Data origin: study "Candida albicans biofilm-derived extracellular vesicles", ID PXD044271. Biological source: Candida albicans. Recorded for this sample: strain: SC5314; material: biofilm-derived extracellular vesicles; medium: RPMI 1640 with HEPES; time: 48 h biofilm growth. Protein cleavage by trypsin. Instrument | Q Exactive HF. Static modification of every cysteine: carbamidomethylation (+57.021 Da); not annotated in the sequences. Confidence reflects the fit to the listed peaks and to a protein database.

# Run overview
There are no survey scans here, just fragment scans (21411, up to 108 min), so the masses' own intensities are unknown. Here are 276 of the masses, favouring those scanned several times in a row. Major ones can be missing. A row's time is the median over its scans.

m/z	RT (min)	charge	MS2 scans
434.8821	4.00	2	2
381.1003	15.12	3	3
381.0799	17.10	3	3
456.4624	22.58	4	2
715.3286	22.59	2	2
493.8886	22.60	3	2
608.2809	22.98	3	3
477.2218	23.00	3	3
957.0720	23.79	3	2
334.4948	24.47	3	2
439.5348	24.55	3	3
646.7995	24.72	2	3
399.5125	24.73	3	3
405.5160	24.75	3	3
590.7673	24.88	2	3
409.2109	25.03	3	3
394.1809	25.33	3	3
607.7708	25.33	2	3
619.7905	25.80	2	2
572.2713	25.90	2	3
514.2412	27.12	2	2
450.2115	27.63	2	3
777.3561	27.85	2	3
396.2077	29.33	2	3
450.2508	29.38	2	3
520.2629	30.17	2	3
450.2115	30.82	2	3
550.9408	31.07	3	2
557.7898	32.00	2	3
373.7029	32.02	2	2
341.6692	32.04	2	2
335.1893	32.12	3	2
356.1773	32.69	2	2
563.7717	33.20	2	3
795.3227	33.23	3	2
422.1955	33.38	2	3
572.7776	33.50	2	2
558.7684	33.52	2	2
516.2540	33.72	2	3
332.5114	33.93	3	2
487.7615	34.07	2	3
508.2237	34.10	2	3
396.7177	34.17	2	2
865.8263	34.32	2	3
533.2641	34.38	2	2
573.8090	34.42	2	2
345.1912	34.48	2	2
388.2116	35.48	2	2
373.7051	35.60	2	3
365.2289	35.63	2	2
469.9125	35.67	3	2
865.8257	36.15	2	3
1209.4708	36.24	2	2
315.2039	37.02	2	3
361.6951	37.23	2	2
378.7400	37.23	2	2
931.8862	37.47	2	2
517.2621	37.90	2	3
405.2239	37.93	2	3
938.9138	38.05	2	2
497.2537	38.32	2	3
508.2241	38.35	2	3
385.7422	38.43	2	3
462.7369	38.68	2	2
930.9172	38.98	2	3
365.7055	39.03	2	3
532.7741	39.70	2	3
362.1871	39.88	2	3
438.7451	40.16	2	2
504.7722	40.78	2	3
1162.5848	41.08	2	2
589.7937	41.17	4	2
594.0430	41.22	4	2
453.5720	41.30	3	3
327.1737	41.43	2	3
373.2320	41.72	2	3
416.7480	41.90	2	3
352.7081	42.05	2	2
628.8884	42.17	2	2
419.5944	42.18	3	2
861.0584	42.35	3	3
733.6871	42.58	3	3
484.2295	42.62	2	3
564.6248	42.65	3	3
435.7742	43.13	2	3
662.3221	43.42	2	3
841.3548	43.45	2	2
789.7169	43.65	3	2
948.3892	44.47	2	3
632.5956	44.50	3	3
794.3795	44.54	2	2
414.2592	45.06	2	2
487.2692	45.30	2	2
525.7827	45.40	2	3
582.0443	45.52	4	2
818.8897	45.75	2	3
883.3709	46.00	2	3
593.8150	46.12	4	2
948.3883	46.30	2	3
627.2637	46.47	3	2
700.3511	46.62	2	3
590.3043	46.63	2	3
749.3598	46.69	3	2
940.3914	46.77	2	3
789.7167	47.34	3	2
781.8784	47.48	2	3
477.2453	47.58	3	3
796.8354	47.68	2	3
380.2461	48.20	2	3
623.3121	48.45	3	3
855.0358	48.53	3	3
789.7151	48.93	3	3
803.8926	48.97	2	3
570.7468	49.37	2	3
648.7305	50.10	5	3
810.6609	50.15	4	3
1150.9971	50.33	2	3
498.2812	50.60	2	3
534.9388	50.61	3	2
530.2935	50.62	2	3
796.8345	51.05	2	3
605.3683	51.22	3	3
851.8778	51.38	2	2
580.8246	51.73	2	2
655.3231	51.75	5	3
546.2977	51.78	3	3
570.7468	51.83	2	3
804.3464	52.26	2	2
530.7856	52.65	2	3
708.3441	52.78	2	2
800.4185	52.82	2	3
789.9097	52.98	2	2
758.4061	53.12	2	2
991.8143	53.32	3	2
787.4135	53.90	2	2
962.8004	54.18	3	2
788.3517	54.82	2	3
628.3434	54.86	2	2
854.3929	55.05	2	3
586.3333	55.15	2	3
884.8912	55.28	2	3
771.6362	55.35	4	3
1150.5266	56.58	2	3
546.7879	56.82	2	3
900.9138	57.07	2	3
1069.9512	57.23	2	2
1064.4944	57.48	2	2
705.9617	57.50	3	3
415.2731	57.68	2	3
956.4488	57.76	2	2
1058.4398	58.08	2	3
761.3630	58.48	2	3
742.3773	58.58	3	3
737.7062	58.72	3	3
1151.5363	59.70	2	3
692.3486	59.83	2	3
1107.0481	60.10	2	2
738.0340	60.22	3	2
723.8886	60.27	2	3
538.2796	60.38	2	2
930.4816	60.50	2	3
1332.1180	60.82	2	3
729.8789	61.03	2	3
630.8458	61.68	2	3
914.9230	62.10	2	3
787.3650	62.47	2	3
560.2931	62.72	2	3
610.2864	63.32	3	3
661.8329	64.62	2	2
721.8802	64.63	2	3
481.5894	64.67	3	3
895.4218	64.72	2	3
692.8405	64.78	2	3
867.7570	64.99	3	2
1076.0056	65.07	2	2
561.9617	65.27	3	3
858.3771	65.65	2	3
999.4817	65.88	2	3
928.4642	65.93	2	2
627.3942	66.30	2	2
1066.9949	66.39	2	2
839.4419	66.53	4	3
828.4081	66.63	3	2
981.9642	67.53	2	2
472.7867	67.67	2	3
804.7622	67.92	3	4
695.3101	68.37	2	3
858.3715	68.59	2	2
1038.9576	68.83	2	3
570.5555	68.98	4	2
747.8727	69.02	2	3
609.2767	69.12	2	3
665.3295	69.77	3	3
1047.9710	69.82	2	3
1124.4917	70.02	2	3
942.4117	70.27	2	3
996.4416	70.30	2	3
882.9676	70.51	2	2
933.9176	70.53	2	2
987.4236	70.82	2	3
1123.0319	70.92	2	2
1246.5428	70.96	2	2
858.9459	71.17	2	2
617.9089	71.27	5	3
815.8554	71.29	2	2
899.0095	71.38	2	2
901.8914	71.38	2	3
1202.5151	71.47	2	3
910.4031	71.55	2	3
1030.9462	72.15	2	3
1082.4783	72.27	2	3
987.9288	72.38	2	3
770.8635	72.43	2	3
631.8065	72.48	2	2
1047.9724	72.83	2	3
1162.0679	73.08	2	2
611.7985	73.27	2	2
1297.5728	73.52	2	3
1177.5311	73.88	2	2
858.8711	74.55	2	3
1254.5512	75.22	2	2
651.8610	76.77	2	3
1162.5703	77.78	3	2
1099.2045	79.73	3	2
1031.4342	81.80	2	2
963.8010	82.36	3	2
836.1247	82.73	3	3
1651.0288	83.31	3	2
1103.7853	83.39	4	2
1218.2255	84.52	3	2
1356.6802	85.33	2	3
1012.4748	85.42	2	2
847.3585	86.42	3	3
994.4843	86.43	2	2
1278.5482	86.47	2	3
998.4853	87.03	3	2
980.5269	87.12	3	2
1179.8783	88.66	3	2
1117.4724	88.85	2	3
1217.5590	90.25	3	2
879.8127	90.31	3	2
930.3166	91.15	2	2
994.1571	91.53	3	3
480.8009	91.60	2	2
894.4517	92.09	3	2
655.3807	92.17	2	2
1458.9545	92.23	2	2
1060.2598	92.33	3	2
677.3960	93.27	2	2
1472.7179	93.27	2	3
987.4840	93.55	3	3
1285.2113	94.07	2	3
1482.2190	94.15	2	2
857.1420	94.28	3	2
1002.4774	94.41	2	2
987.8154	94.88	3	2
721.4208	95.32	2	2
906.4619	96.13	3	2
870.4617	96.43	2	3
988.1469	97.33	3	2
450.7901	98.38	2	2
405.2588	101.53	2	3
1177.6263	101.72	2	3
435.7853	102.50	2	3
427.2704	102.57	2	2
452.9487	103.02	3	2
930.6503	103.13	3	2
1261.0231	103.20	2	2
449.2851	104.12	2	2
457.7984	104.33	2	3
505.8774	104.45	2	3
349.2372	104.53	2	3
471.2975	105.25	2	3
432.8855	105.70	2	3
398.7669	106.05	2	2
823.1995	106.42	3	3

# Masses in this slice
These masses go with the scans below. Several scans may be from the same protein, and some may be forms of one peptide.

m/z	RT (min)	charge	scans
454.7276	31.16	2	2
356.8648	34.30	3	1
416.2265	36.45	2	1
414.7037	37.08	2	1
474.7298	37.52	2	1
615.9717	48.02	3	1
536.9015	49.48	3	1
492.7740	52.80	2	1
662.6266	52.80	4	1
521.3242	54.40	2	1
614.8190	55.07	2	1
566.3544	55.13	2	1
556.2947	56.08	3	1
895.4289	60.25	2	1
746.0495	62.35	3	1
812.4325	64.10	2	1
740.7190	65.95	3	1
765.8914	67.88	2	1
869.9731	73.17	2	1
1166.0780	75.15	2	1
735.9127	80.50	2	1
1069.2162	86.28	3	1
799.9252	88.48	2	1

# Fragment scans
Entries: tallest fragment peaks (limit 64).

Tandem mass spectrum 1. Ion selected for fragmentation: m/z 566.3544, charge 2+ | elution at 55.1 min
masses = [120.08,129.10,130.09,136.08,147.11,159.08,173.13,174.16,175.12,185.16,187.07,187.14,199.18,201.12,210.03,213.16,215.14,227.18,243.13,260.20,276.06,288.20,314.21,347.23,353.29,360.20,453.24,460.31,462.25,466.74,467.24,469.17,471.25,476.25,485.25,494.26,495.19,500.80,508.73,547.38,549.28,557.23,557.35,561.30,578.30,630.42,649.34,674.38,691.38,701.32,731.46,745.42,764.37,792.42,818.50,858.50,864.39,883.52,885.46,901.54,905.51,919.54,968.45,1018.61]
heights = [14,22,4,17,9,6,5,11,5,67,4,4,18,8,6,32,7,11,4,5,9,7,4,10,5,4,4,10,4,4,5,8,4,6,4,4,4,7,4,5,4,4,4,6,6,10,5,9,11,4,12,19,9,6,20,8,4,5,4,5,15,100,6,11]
Putative peptide: IVTSTGILSLK
Confidence: high, 99%
Source protein: Dihydrolipoyl dehydrogenase (LPD1, Q59RQ6)
Identified fragments:
y1-18: 129.10
y1-17: 130.09
y1: 147.11
internal TG: 159.08
internal VT-28: 173.13
a2: 185.16
internal IL-28: 199.18
internal VT: 201.12
b2: 213.16
internal IL: 227.18
y2: 260.20
b3: 314.21
y3: 347.23
y4: 460.31
y10-18^2+: 500.80
p-18^2+: 557.35
y6: 630.42
y7: 731.46
y8: 818.50
y9-18: 901.54
y9: 919.54
y10: 1018.61
Probably co-isolated: DCIAIASDLR, 2+, precursor 567.28. Ions: y1 175.12, b2 276.06, y2 288.20, y5 561.30, y6 674.38, y7 745.42, y8 858.50

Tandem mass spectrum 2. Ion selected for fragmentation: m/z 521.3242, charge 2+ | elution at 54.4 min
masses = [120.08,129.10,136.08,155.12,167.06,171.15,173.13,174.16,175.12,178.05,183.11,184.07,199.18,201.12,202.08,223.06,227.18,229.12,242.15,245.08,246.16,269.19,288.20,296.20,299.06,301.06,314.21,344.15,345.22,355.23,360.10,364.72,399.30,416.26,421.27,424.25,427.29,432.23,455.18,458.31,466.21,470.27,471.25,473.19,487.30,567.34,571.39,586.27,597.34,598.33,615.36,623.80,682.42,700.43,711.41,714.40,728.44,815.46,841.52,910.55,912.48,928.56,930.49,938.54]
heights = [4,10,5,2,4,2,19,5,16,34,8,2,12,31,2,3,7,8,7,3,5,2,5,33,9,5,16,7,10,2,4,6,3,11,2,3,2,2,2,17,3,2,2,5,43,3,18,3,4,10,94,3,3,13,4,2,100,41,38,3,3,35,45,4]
Putative peptide: LSILQAQLR
Confidence: high, 99%
Source protein: AAA family ATPase (CDC48, Q59WG3)
Identified fragments:
a2: 173.13
y1: 175.12
b2-18: 183.11
internal IL-28: 199.18
b2: 201.12
internal IL: 227.18
internal LQ: 242.15
y2: 288.20
b3-18: 296.20
b3: 314.21
internal ILQ: 355.23
y6^2+: 364.72
a4: 399.30
y3: 416.26
y7^2+: 421.27
b4: 427.29
y4-17: 470.27
y4: 487.30
y5-17: 598.33
y5: 615.36
y6-17: 711.41
y6: 728.44
y7: 841.52
y8-18: 910.55
y8: 928.56
Probably co-isolated: IDDELLVAR, 2+, precursor 522.29. Ions: b2 229.12, y2 246.16, b3 344.15, y3 345.22, y4 458.31, b4 473.19, y5 571.39, b5 586.27, y6 700.43, y7 815.46, y8 930.49

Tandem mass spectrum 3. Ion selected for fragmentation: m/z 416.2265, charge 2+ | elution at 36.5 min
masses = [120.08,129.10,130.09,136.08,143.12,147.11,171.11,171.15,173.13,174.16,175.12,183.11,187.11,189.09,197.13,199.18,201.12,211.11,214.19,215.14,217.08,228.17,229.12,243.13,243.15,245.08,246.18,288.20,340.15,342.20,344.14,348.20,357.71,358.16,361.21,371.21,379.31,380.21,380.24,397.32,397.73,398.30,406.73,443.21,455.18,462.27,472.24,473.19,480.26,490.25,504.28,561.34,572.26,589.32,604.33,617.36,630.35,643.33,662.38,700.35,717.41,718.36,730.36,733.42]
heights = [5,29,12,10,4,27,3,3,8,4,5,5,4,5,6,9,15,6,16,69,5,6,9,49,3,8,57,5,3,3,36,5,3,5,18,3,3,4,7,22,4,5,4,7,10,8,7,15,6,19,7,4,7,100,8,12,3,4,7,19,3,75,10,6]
Putative peptide: IEVEDVK
Confidence: high, 99%
Source protein: Dihydrolipoyl dehydrogenase (LPD1, Q59RQ6)
Identified fragments:
y1-18: 129.10
y1-17: 130.09
y1: 147.11
internal EV-28: 201.12
internal EV-18: 211.11
a2: 215.14
internal ED-28: 217.08
y2-18: 228.17
internal EV: 229.12
b2: 243.13
internal ED: 245.08
y2: 246.18
internal EVE-18: 340.15
b3: 342.20
internal VED: 344.14
internal EVE: 358.16
y3: 361.21
internal VEDV: 443.21
y4-18: 472.24
internal EVED: 473.19
y4: 490.25
y5: 589.32
y6-18: 700.35
y6: 718.36

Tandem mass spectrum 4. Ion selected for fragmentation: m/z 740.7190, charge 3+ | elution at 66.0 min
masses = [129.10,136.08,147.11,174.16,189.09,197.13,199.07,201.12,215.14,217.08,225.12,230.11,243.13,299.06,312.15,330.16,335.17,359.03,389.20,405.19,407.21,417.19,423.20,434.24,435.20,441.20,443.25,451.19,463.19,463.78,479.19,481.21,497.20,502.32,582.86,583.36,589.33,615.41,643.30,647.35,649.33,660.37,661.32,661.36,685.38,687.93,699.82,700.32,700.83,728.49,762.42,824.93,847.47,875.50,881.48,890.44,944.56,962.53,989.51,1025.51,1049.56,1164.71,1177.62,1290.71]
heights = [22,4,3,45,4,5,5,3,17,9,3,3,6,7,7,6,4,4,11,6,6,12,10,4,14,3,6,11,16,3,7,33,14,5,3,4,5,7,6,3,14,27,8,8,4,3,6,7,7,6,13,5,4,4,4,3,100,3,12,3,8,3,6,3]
Putative peptide: ELSELDDKIQSSLISQVGMK
Confidence: high, 99%
Source protein: Septicolysin (CAALFM_CR06500CA, A0A1D8PTA6)
Identified fragments:
y1-18: 129.10
y1: 147.11
a2: 215.14
b2-18: 225.12
b2: 243.13
b3-18: 312.15
b3: 330.16
y3: 335.17
y4: 434.24
b4-18: 441.20
internal LSEL: 443.25
y6: 649.33
y7: 762.42
y15^2+: 824.93
y8: 875.50
y16^2+: 881.48
y9: 962.53
y18^2+: 989.51
b9-18: 1025.51
y10: 1049.56
y11: 1177.62
y12: 1290.71

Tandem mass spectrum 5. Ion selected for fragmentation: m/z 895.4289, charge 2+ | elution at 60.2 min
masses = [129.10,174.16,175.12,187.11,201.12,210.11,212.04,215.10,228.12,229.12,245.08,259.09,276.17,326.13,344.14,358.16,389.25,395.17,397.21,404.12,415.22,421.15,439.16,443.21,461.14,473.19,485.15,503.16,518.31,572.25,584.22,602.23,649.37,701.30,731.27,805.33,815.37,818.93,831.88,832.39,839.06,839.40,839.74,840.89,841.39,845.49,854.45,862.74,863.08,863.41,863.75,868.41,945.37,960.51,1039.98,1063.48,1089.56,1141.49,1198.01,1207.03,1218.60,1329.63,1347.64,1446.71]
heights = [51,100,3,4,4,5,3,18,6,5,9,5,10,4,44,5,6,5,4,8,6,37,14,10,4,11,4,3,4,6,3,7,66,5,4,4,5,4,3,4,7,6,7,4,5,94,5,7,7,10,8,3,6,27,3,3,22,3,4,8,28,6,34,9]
Putative peptide: VDEVEEEDPVPYITR
Confidence: high, 99%
Source protein: AAA family ATPase (CDC48, Q59WG3)
Identified fragments:
y1: 175.12
a2: 187.11
internal EV-28: 201.12
b2: 215.10
internal EV: 229.12
internal DE: 245.08
internal EE: 259.09
y2: 276.17
b3-18: 326.13
b3: 344.14
internal EVE: 358.16
y3: 389.25
a4: 415.22
b4: 443.21
internal DEVE: 473.19
internal EEED: 503.16
b5: 572.25
y5: 649.37
b6: 701.30
y7: 845.49
b8: 945.37
y8: 960.51
y9: 1089.56
b10: 1141.49
y10: 1218.60
y11-18: 1329.63
y11: 1347.64
y12: 1446.71

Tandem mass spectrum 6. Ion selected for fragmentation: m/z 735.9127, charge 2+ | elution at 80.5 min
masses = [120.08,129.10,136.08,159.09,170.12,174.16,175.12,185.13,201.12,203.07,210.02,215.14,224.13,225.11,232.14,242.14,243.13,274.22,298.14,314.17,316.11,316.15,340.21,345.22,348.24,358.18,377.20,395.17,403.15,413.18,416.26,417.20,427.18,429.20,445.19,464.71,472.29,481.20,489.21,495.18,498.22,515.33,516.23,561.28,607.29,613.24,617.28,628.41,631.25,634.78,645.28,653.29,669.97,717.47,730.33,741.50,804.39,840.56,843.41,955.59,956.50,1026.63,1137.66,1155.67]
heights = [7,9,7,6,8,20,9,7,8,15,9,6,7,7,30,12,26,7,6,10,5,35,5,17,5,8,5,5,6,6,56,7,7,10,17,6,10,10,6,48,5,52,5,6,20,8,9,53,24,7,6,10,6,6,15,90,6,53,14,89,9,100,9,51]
Putative peptide: SDLEADVLLVAIGR
Confidence: high, 99%
Source protein: Dihydrolipoyl dehydrogenase (LPD1, Q59RQ6)
Identified fragments:
y1: 175.12
internal AI: 185.13
b2: 203.07
internal LE-28: 215.14
y2: 232.14
internal LE: 243.13
b3-18: 298.14
internal LEA: 314.17
internal EAD: 316.11
b3: 316.15
y3: 345.22
y4: 416.26
a4: 417.20
b4-18: 427.18
internal DLEA: 429.20
b4: 445.19
b5-18: 498.22
y5: 515.33
b5: 516.23
b6-18: 613.24
y6: 628.41
b6: 631.25
b7: 730.33
y7: 741.50
y8: 840.56
b8: 843.41
y9: 955.59
b9: 956.50
y10: 1026.63
y11-18: 1137.66
y11: 1155.67

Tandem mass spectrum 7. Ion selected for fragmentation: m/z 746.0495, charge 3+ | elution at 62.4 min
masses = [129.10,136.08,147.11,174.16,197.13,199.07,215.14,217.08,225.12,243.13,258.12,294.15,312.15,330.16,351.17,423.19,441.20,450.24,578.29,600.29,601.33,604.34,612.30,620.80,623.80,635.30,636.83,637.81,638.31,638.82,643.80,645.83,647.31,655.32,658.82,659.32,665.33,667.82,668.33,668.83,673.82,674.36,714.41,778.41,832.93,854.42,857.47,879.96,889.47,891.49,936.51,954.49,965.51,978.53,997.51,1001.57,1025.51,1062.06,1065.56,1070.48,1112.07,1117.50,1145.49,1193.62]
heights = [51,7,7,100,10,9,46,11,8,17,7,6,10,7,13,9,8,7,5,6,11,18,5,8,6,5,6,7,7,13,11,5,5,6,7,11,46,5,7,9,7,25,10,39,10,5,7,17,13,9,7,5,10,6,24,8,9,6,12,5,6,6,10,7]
Compared with scan 4, the neutral mass is about 15.99 Da heavier. Shared peaks include that scan's b2, b3 and y1. Shifted by that mass: that scan's y3 to 351.17, y4 to 450.24, y6 to 665.33, y7 to 778.41, y8 to 891.49.
Putative peptide: ELSELDDKIQSSLISQVGM(+15.99)K
Confidence: high, 99%
Source protein: Septicolysin (CAALFM_CR06500CA, A0A1D8PTA6)
Identified fragments:
y1-18: 129.10
y1: 147.11
a2: 215.14
b2-18: 225.12
b2: 243.13
y2: 294.15
b3-18: 312.15
b3: 330.16
y3: 351.17
b4-18: 441.20
y4: 450.24
y5: 578.29
y6-64: 601.33
b11-18^2+: 620.80
y6-18: 647.31
y6: 665.33
y7-64: 714.41
y7: 778.41
y15^2+: 832.93
y16-64^2+: 857.47
y16^2+: 889.47
y8: 891.49
y18-64^2+: 965.51
y9: 978.53
y18^2+: 997.51
y10-64: 1001.57
b9-18: 1025.51
y10: 1065.56
y11: 1193.62

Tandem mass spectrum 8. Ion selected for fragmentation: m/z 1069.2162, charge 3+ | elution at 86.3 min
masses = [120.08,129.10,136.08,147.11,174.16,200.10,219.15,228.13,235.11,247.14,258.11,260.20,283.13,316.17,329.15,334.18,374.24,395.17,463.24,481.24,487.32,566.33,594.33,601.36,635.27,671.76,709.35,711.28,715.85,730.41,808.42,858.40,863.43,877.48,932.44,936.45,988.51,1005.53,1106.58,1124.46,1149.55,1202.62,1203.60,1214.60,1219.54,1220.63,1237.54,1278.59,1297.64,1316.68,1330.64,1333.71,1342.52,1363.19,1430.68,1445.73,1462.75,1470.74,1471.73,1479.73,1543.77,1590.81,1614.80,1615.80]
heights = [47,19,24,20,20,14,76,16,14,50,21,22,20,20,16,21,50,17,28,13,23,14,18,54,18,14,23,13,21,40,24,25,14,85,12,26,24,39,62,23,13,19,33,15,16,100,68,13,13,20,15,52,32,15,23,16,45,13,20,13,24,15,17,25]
Putative peptide: FVSFIDVDKYDTLAQELNTQFENLNLK picked at isotope +1
Confidence: fairly high, 90%
Source protein: Septicolysin (CAALFM_CR06500CA, A0A1D8PTA6)
Identified fragments:
immonium F: 120.08
y1-18: 129.10
immonium Y: 136.08
y1: 147.11
internal AQ: 200.10
a2: 219.15
internal LN: 228.13
internal SF: 235.11
b2: 247.14
internal QE: 258.11
y2: 260.20
b3-18: 316.17
internal AQE: 329.15
b3: 334.18
y3: 374.24
b4-18: 463.24
b4: 481.24
y4: 487.32
a5: 566.33
b5: 594.33
y5: 601.36
b6: 709.35
b12^2+: 715.85
y6: 730.41
b7: 808.42
b15-17^2+: 863.43
y7: 877.48
b16^2+: 936.45
y8-17: 988.51
y8: 1005.53
y9: 1106.58
y10-18: 1202.62
y10-17: 1203.60
b10: 1214.60
y10: 1220.63
y22-17^2+: 1297.64
y11-17: 1316.68
y11: 1333.71
b12: 1430.68
y12-17: 1445.73
y12: 1462.75
y25-18^2+: 1470.74
y25^2+: 1479.73
b13: 1543.77
y13: 1590.81
b14: 1614.80
b14 13C: 1615.80

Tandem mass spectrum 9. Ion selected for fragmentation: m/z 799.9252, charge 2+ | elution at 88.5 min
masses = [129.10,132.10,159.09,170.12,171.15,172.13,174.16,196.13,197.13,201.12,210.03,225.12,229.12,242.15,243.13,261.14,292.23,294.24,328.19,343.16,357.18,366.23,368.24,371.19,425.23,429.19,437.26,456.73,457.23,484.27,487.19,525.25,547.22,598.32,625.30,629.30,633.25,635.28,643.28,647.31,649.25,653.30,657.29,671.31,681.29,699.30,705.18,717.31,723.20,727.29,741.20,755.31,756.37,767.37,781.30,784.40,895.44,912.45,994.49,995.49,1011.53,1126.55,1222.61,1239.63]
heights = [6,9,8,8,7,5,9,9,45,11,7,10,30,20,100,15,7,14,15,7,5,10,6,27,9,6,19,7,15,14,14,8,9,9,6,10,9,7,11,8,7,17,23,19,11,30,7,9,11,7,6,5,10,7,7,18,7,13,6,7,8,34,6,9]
Putative peptide: LQEINWQVDLVEI
Confidence: high, 99%
Source protein: Septicolysin (CAALFM_CR06500CA, A0A1D8PTA6)
Identified fragments:
y1: 132.10
immonium W: 159.09
b2-17: 225.12
b2: 242.15
y2-18: 243.13
y2: 261.14
internal VDL: 328.19
internal QVD: 343.16
internal EIN: 357.18
b3: 371.19
internal NWQ: 429.19
internal DLVE: 457.23
b4: 484.27
b5: 598.32
b6-17: 767.37
b6: 784.40
b7: 912.45
b8-17: 994.49
b8-17 13C: 995.49
b8: 1011.53
b9: 1126.55
b10-17: 1222.61
b10: 1239.63

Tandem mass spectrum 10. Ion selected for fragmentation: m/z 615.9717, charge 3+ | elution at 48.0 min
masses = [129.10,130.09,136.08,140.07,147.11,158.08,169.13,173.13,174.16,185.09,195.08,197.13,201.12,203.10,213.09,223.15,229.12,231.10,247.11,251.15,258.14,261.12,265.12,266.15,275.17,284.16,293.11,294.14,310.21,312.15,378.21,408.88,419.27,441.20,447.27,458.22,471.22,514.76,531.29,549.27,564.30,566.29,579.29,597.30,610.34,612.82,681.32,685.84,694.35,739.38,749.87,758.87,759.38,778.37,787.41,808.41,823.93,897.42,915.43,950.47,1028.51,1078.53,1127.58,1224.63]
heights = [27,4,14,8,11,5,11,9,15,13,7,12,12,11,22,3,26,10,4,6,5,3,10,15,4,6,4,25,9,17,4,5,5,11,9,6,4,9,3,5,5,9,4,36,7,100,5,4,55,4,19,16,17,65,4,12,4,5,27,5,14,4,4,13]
Putative peptide: ETVEYPVLHPDQYQK
Confidence: high, 99%
Source protein: AAA family ATPase (CDC48, Q59WG3)
Identified fragments:
y1-18: 129.10
y1-17: 130.09
immonium Y: 136.08
y1: 147.11
internal PV-28: 169.13
internal TV-28: 173.13
internal PV: 197.13
internal TV: 201.12
a2: 203.10
b2-18: 213.09
internal LH-28: 223.15
internal VE: 229.12
b2: 231.10
internal LH: 251.15
y2-17: 258.14
internal YP: 261.12
internal EY-28: 265.12
y2: 275.17
internal EY: 293.11
internal PVL: 310.21
b3-18: 312.15
b4-18: 441.20
internal PVLH: 447.27
y7^2+: 458.22
y8^2+: 514.76
y4-17: 549.27
y9^2+: 564.30
y4: 566.29
y10^2+: 612.82
y5: 681.32
y11-17^2+: 685.84
y11^2+: 694.35
y12-18^2+: 749.87
y12^2+: 758.87
y12^2+ 13C: 759.38
y6: 778.37
y13^2+: 808.41
y7-18: 897.42
y7: 915.43
y8: 1028.51
y9: 1127.58
y10: 1224.63

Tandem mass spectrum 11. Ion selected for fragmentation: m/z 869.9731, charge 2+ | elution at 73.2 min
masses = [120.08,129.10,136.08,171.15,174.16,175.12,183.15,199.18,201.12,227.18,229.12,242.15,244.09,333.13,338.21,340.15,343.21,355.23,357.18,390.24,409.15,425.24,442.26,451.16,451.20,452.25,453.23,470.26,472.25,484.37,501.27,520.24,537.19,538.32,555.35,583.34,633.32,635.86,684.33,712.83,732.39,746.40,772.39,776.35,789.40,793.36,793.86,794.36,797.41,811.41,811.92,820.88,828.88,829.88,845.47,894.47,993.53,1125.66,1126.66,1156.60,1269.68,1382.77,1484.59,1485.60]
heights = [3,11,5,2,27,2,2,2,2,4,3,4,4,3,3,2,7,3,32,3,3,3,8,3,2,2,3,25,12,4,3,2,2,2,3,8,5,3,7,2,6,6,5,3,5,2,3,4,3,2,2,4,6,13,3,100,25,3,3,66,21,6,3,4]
Putative peptide: LDQLIYVPLPDEPAR
Confidence: high, 99%
Source protein: AAA family ATPase (CDC48, Q59WG3)
Identified fragments:
immonium Y: 136.08
y1: 175.12
internal LI-28: 199.18
a2: 201.12
internal LI: 227.18
b2: 229.12
internal QL: 242.15
internal DQ: 244.09
b3-17: 340.15
y3: 343.21
internal QLI: 355.23
b3: 357.18
internal LIY: 390.24
a4: 442.26
b4-18: 452.25
b4-17: 453.23
b4: 470.26
y4: 472.25
a5: 555.35
b5: 583.34
y6: 684.33
b6: 746.40
y7: 797.41
b7: 845.47
y8: 894.47
y9: 993.53
y10: 1156.60
y11: 1269.68
y12: 1382.77

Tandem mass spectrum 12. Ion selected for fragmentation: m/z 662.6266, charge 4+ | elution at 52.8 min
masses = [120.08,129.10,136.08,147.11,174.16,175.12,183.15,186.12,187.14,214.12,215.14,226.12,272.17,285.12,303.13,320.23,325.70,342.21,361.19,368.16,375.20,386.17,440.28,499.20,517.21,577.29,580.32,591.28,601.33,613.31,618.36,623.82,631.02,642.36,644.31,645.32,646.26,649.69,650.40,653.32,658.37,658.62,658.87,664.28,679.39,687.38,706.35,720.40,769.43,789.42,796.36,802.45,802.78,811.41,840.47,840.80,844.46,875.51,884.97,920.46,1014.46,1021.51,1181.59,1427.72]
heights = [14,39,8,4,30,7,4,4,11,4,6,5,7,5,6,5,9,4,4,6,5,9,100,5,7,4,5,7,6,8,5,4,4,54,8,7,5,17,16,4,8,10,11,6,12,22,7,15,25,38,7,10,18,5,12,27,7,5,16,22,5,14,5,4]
Putative peptide: KNVFVIGATNRPDQIDPALLRPGR
Confidence: fairly high, 90%
Source protein: AAA family ATPase (CDC48, Q59WG3)
Identified fragments:
immonium F: 120.08
y1: 175.12
b2-17: 226.12
b3: 342.21
internal NVF: 361.19
y8^2+: 440.28
y11^2+: 618.36
y18^3+: 649.69
p-17^4+: 658.37
p-17^4+ 13C: 658.62
p-17^4+ 13C2: 658.87
y19^3+: 687.38
y20^3+: 720.40
y21^3+: 769.43
y14^2+: 802.45
y23^3+: 840.47
y23^3+ 13C: 840.80
b16^2+: 884.97

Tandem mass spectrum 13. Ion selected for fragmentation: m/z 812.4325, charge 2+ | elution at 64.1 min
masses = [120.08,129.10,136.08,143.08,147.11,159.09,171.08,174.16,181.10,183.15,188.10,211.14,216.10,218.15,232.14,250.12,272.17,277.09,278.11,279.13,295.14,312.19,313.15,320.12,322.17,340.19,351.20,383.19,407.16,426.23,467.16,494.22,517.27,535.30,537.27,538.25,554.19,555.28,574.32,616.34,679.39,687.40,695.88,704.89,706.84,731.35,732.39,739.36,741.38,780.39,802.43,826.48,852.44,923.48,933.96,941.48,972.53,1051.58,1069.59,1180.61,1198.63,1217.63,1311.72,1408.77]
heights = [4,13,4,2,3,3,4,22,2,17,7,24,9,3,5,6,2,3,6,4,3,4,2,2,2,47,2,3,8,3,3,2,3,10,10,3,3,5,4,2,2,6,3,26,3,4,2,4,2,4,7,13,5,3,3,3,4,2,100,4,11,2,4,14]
Putative peptide: NTPLEPGLDLNEIAK
Confidence: high, 99%
Source protein: AAA family ATPase (CDC48, Q59WG3)
Identified fragments:
y1-18: 129.10
y1: 147.11
internal PL-28: 183.15
a2: 188.10
internal PL: 211.14
b2: 216.10
y2: 218.15
b3-18: 295.14
internal TPL: 312.19
b3: 313.15
internal PLE-18: 322.17
internal PLE: 340.19
internal PGLD: 383.19
b4: 426.23
y10^2+: 535.30
b5-18: 537.27
b5-17: 538.25
b5: 555.28
y5: 574.32
y6: 687.40
y13-18^2+: 695.88
y13^2+: 704.89
y7: 802.43
y9: 972.53
y10-18: 1051.58
y10: 1069.59
y11-18: 1180.61
y11: 1198.63
y12: 1311.72
y13: 1408.77

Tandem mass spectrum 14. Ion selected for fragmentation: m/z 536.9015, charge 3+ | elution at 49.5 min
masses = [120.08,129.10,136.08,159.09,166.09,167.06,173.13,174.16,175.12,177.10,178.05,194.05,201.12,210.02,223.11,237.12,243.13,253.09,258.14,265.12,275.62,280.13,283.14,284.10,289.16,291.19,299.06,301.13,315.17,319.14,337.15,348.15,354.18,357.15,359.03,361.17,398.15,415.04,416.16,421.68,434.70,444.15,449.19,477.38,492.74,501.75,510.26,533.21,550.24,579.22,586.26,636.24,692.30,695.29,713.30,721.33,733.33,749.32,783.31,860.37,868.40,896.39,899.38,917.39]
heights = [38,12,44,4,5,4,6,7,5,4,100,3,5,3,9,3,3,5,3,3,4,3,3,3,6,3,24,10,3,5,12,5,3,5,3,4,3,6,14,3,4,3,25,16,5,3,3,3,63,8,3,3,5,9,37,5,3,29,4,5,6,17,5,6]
Putative peptide: YHDYLGFYTCNR
Confidence: high, 99%
Source protein: Fre30p (FRE30, A0A1D8PTF8)
Identified fragments:
immonium F: 120.08
immonium Y: 136.08
y1: 175.12
internal YT-28: 237.12
internal HD: 253.09
internal YT: 265.12
y4^2+: 275.62
y2: 289.16
b2: 301.13
y5-18^2+: 348.15
y5^2+: 357.15
b3-18: 398.15
b3: 416.16
y6-18^2+: 421.68
y3: 449.19
y4-17: 533.21
y4: 550.24
b4: 579.22
b5: 692.30
y5-18: 695.29
y5: 713.30
a6: 721.33
b6: 749.32
y6: 860.37
a7: 868.40
b7: 896.39
y7-18: 899.38
y7: 917.39

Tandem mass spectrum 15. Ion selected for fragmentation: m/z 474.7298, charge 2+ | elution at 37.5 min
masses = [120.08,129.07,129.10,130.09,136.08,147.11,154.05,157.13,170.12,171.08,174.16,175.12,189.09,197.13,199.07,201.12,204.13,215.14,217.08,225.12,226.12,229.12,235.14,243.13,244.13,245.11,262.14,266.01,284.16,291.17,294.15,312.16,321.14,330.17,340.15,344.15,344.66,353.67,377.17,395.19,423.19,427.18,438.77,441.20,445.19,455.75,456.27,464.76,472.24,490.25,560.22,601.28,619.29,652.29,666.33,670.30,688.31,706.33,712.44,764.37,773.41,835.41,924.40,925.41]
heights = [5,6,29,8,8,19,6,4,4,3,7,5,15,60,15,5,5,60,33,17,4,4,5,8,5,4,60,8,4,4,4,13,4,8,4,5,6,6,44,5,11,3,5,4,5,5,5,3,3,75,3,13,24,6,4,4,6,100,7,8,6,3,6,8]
Relative to scan 4, this peptide measures about 1271.69 Da lighter. Recurring here: scan 4's b2, b3 and y1. Moved by the same mass, divided by the ion's charge: scan 4's y18^2+ to 353.67 (y6^2+ here).
Putative peptide: ELSELDDK
Confidence: high, 99%
Source protein: Septicolysin (CAALFM_CR06500CA, A0A1D8PTA6)
Identified fragments:
y1-18: 129.10
y1-17: 130.09
y1: 147.11
internal SE-28: 189.09
internal SE-18: 199.07
internal LS: 201.12
a2: 215.14
internal SE: 217.08
b2-18: 225.12
internal LD: 229.12
b2: 243.13
y2-18: 244.13
y2-17: 245.11
y2: 262.14
b3-18: 312.16
b3: 330.17
internal LDD: 344.15
y6-18^2+: 344.66
y6^2+: 353.67
y3: 377.17
b4-18: 441.20
internal SELD: 445.19
y4-18: 472.24
y4: 490.25
y5-18: 601.28
y5: 619.29
y6-18: 688.31
y6: 706.33

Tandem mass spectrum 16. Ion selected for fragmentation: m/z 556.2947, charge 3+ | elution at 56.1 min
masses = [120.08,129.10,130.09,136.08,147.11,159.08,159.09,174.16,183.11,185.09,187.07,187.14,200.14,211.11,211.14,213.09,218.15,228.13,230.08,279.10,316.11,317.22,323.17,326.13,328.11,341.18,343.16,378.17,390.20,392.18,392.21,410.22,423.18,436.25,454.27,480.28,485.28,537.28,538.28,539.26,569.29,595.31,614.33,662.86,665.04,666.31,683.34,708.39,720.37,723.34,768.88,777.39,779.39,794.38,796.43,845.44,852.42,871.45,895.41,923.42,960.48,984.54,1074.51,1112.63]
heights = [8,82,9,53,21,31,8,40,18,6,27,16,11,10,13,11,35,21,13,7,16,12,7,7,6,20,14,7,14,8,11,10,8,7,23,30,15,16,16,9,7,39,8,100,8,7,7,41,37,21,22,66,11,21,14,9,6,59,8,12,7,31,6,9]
Putative peptide: INDPDKLYLDYVAK
Confidence: high, 99%
Source protein: Septicolysin (CAALFM_CR06500CA, A0A1D8PTA6)
Identified fragments:
y1-18: 129.10
y1-17: 130.09
immonium Y: 136.08
y1: 147.11
internal DP-28: 185.09
a2: 200.14
b2-17: 211.11
internal DP: 213.09
y2: 218.15
b2: 228.13
internal ND: 230.08
internal DY: 279.10
y3: 317.22
b3-17: 326.13
internal DPD: 328.11
internal PDK: 341.18
b3: 343.16
internal DYV: 378.17
b7-17^2+: 390.20
internal YLD: 392.18
internal PDKL: 454.27
y4: 480.28
y5: 595.31
y10^2+: 614.33
y11^2+: 662.86
b6-17: 666.31
b6: 683.34
y6: 708.39
y12^2+: 720.37
y13-17^2+: 768.88
y13^2+: 777.39
b7-17: 779.39
b7: 796.43
y7: 871.45
y8: 984.54
y9: 1112.63

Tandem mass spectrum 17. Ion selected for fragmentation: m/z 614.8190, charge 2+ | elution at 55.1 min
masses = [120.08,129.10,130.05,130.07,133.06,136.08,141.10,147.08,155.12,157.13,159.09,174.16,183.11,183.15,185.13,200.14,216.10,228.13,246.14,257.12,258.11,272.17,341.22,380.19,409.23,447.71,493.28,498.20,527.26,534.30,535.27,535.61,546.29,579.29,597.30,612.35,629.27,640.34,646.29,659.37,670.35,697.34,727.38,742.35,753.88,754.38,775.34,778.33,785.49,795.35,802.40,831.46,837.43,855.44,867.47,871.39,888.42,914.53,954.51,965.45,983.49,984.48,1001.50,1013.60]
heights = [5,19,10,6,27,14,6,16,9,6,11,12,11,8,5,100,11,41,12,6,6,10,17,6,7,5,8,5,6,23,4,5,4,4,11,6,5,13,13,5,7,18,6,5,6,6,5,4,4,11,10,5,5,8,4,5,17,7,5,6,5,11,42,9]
Putative peptide: NILLEHFSQQ
Confidence: high, 99%
Source protein: Small ribosomal subunit protein eS12 (RPS12, Q5ADQ6)
Identified fragments:
immonium F: 120.08
y1-17: 130.05
y1: 147.08
a2: 200.14
internal SQ: 216.10
b2: 228.13
y2-18: 257.12
y2-17: 258.11
b3: 341.22
internal LEH: 380.19
internal LLEH: 493.28
internal LEHF: 527.26
y5-17: 629.27
y5: 646.29
y6: 775.34
b7: 867.47
y7-17: 871.39
y7: 888.42
b8: 954.51
y8-18: 983.49
y8-17: 984.48
y8: 1001.50

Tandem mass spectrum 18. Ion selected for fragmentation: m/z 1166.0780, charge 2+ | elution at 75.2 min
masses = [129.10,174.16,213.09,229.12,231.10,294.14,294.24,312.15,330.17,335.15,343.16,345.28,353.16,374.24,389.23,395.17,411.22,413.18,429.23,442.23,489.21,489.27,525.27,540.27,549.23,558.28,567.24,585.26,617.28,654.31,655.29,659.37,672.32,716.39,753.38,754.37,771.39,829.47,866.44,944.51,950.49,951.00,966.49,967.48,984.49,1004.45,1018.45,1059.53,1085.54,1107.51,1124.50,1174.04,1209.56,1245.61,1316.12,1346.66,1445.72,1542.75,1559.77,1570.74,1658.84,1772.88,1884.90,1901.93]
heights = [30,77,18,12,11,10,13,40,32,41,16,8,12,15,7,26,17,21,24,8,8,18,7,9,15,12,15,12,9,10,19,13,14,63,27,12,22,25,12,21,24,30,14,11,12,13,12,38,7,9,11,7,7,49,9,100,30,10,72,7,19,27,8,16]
Putative peptide: ETVVENVNVTWDDIGGLDNIK picked at isotope +1
Confidence: high, 99%
Source protein: AAA family ATPase (CDC48, Q59WG3)
Identified fragments:
y1-18: 129.10
b2-18: 213.09
internal VE: 229.12
b2: 231.10
b3-18: 312.15
b3: 330.17
internal VEN: 343.16
y3: 374.24
b4-18: 411.22
b4: 429.23
internal VVEN: 442.23
y4: 489.27
b5-18: 540.27
b5: 558.28
b6-18: 654.31
b6-17: 655.29
y6: 659.37
b6: 672.32
y7: 716.39
b7-18: 753.38
b7-17: 754.37
b7: 771.39
y8: 829.47
y9: 944.51
b9-18: 966.49
b9-17: 967.48
b9: 984.49
y10: 1059.53
b10: 1085.54
y11: 1245.61
y12: 1346.66
y13: 1445.72
y14-17: 1542.75
y14: 1559.77
y15: 1658.84
y16: 1772.88
y17-17: 1884.90
y17: 1901.93

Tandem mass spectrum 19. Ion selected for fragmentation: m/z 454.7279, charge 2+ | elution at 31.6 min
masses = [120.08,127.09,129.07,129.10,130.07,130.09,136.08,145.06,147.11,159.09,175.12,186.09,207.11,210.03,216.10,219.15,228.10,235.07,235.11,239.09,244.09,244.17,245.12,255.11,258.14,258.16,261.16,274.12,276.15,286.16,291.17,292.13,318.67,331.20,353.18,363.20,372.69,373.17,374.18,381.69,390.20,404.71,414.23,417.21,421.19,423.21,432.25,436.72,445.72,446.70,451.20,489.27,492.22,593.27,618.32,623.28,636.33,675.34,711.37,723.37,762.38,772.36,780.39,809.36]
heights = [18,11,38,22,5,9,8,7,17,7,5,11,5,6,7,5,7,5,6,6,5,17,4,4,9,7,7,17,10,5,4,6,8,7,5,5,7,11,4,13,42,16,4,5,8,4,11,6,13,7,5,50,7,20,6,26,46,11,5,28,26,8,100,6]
Putative peptide: GAGSFVNEK
Confidence: high, 99%
Source protein: Dihydrolipoyl dehydrogenase (LPD1, Q59RQ6)
Identified fragments:
immonium F: 120.08
b2: 129.07
y1-18: 129.10
y1-17: 130.09
internal GS: 145.06
y1: 147.11
b3: 186.09
internal SF-28: 207.11
internal AGS: 216.10
internal SF: 235.11
internal NE: 244.09
b4-18: 255.11
y2-18: 258.14
internal GSF-18: 274.12
y2: 276.15
internal GSF: 292.13
y5^2+: 318.67
y6-18^2+: 353.18
y3-17: 373.17
y7-18^2+: 381.69
y3: 390.20
y8-18^2+: 417.21
p-18^2+: 445.72
y4: 489.27
y5-18: 618.32
y5: 636.33
y6: 723.37
y7-18: 762.38
y7: 780.39

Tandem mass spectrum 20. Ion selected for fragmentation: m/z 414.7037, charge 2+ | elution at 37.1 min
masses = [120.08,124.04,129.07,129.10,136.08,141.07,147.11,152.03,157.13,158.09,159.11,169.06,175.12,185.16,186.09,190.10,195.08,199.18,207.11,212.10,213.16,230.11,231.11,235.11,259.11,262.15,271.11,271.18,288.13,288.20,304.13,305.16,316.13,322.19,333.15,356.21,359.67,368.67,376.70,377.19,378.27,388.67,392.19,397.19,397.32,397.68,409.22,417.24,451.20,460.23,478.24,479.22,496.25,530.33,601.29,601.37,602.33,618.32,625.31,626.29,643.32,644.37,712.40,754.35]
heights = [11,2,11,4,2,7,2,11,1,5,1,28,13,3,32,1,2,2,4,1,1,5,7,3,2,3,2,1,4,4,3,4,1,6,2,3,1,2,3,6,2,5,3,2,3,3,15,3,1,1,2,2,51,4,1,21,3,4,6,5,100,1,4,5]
Putative peptide: GQFSSFR
Confidence: fairly high, 90%
Source protein: AAA family ATPase (CDC48, Q59WG3)
Identified fragments:
immonium F: 120.08
a2: 158.09
b2-17: 169.06
y1: 175.12
b2: 186.09
internal FS-28: 207.11
internal FS: 235.11
a3: 305.16
b3-17: 316.13
y2: 322.19
b3: 333.15
y6-18^2+: 377.19
y3-17: 392.19
y3: 409.22
y4-18: 478.24
y4-17: 479.22
y4: 496.25
y5-18: 625.31
y5-17: 626.29
y5: 643.32
y6-17: 754.35

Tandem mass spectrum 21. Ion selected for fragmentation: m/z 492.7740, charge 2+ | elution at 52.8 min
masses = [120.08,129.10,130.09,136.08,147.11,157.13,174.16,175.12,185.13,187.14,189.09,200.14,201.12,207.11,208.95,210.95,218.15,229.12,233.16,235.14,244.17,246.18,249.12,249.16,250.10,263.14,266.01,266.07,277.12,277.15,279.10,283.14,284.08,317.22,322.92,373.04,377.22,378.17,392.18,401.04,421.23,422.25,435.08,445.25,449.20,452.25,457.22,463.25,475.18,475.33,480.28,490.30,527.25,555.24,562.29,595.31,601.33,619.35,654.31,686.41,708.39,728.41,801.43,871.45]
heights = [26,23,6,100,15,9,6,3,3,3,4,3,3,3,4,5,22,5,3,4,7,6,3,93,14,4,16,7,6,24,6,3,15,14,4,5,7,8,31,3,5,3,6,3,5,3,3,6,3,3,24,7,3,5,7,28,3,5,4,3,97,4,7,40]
Relative to scan 16, the neutral mass is about 682.33 Da lighter. Recurring here: that scan's y1, y2, y3, y4, y5, y6 and y7.
Putative peptide: LYLDYVAK
Confidence: high, 99%
Source protein: Septicolysin (CAALFM_CR06500CA, A0A1D8PTA6)
Identified fragments:
y1-18: 129.10
y1-17: 130.09
immonium Y: 136.08
y1: 147.11
y2-18: 200.14
y2-17: 201.12
y2: 218.15
internal LD: 229.12
internal YV-28: 235.14
a2: 249.16
internal YV: 263.14
b2: 277.15
internal DY: 279.10
y3: 317.22
internal DYV: 378.17
internal YLD: 392.18
internal DYVA: 449.20
y4-17: 463.25
y4: 480.28
internal YLDY: 555.24
y5: 595.31
y6: 708.39
y7: 871.45

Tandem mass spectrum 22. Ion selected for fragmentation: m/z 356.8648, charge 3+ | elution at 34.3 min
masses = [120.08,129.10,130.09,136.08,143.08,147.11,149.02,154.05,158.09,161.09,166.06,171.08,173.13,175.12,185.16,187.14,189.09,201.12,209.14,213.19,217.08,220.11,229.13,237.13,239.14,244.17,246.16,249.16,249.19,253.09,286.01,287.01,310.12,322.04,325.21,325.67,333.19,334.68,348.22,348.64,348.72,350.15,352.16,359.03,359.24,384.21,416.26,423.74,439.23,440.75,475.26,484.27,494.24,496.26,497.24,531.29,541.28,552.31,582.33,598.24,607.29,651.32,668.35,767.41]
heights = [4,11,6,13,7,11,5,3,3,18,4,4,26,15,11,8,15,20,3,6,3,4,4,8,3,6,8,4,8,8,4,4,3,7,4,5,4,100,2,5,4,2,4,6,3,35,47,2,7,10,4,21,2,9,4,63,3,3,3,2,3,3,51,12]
Putative peptide: TSLVHDGLAR
Confidence: high, 99%
Source protein: Small ribosomal subunit protein eS12 (RPS12, Q5ADQ6)
Identified fragments:
y1-17: 158.09
a2: 161.09
b2-18: 171.08
internal SL-28: 173.13
y1: 175.12
b2: 189.09
internal SL: 201.12
internal VH-28: 209.14
y2-17: 229.13
internal VH: 237.13
y2: 246.16
internal HD: 253.09
internal HDG: 310.12
y6-18^2+: 325.67
y6^2+: 334.68
internal VHD: 352.16
y3: 359.24
y7^2+: 384.21
y4: 416.26
y8^2+: 440.75
y9-18^2+: 475.26
y9^2+: 484.27
y5: 531.29
y6-17: 651.32
y6: 668.35
y7: 767.41

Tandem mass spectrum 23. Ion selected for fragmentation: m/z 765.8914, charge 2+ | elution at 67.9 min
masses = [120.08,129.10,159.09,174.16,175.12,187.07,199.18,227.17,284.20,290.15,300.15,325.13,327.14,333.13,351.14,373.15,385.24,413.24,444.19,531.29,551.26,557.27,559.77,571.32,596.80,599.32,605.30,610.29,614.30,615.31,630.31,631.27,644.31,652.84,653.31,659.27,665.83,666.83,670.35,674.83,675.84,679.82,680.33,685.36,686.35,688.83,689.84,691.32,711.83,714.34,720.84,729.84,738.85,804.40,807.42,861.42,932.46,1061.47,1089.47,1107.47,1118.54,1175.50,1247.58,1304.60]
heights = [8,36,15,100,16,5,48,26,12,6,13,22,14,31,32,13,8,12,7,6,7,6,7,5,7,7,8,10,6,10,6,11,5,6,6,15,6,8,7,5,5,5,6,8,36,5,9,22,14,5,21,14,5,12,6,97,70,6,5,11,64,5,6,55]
Putative peptide: LLGEWAGLCQLDR
Confidence: high, 99%
Source protein: Small ribosomal subunit protein eS12 (RPS12, Q5ADQ6)
Identified fragments:
immonium W: 159.09
y1: 175.12
internal GE: 187.07
a2: 199.18
b2: 227.17
b3: 284.20
y2: 290.15
internal LGE: 300.15
internal GEW: 373.15
a4: 385.24
b4: 413.24
internal GEWA: 444.19
y4: 531.29
y9-17^2+: 551.26
y9^2+: 559.77
a5: 571.32
b5: 599.32
b6: 670.35
y5: 691.32
y6: 804.40
y7: 861.42
y8: 932.46
y9: 1118.54
y10: 1247.58
y11: 1304.60

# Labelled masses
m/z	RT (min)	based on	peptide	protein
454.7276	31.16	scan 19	GAGSFVNEK	LPD1
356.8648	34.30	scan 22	TSLVHDGLAR	RPS12
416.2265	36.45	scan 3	IEVEDVK	LPD1
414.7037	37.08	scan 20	GQFSSFR	CDC48
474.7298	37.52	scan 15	ELSELDDK	Septicolysin (A0A1D8PTA6)
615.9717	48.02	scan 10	ETVEYPVLHPDQYQK	CDC48
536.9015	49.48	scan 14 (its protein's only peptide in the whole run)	YHDYLGFYTCNR	FRE30 (rests on one peptide)
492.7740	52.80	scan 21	LYLDYVAK	Septicolysin (A0A1D8PTA6)
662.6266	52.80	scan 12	KNVFVIGATNRPDQIDPALLRPGR	CDC48
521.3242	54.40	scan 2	LSILQAQLR	CDC48
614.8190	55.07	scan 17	NILLEHFSQQ	RPS12
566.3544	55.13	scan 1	IVTSTGILSLK	LPD1
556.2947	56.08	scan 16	INDPDKLYLDYVAK	Septicolysin (A0A1D8PTA6)
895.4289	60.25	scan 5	VDEVEEEDPVPYITR	CDC48
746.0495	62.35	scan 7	ELSELDDKIQSSLISQVGM(+15.99)K	Septicolysin (A0A1D8PTA6)
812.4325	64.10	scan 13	NTPLEPGLDLNEIAK	CDC48
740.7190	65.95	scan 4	ELSELDDKIQSSLISQVGMK	Septicolysin (A0A1D8PTA6)
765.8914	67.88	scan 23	LLGEWAGLCQLDR	RPS12
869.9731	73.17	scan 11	LDQLIYVPLPDEPAR	CDC48
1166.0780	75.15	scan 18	ETVVENVNVTWDDIGGLDNIK picked at isotope +1	CDC48
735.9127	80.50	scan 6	SDLEADVLLVAIGR	LPD1
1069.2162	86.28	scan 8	FVSFIDVDKYDTLAQELNTQFENLNLK picked at isotope +1	Septicolysin (A0A1D8PTA6)
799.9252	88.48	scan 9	LQEINWQVDLVEI	Septicolysin (A0A1D8PTA6)

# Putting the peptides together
- Scans 1, 3, 6 and 19: 4 peptides of Dihydrolipoyl dehydrogenase (LPD1, Q59RQ6). These scans cover residues 136-144, 185-195, 274-280 and 285-298 of its 491 residues.
- Scans 2, 5, 10, 11, 12, 13, 18 and 20: 8 peptides of AAA family ATPase (CDC48, Q59WG3). These scans cover residues 477-497, 502-516, 626-688, 739-753 and 787-793 of its 826 residues.
- Scans 4, 7, 8, 9, 15, 16 and 21: 6 peptides of Septicolysin (CAALFM_CR06500CA, A0A1D8PTA6). These scans cover residues 20-39, 41-54 and 127-166 of its 166 residues.
- Scans 17, 22 and 23: 3 peptides of Small ribosomal subunit protein eS12 (RPS12, Q5ADQ6). These scans cover residues 34-43, 96-108 and 134-143 of its 143 residues.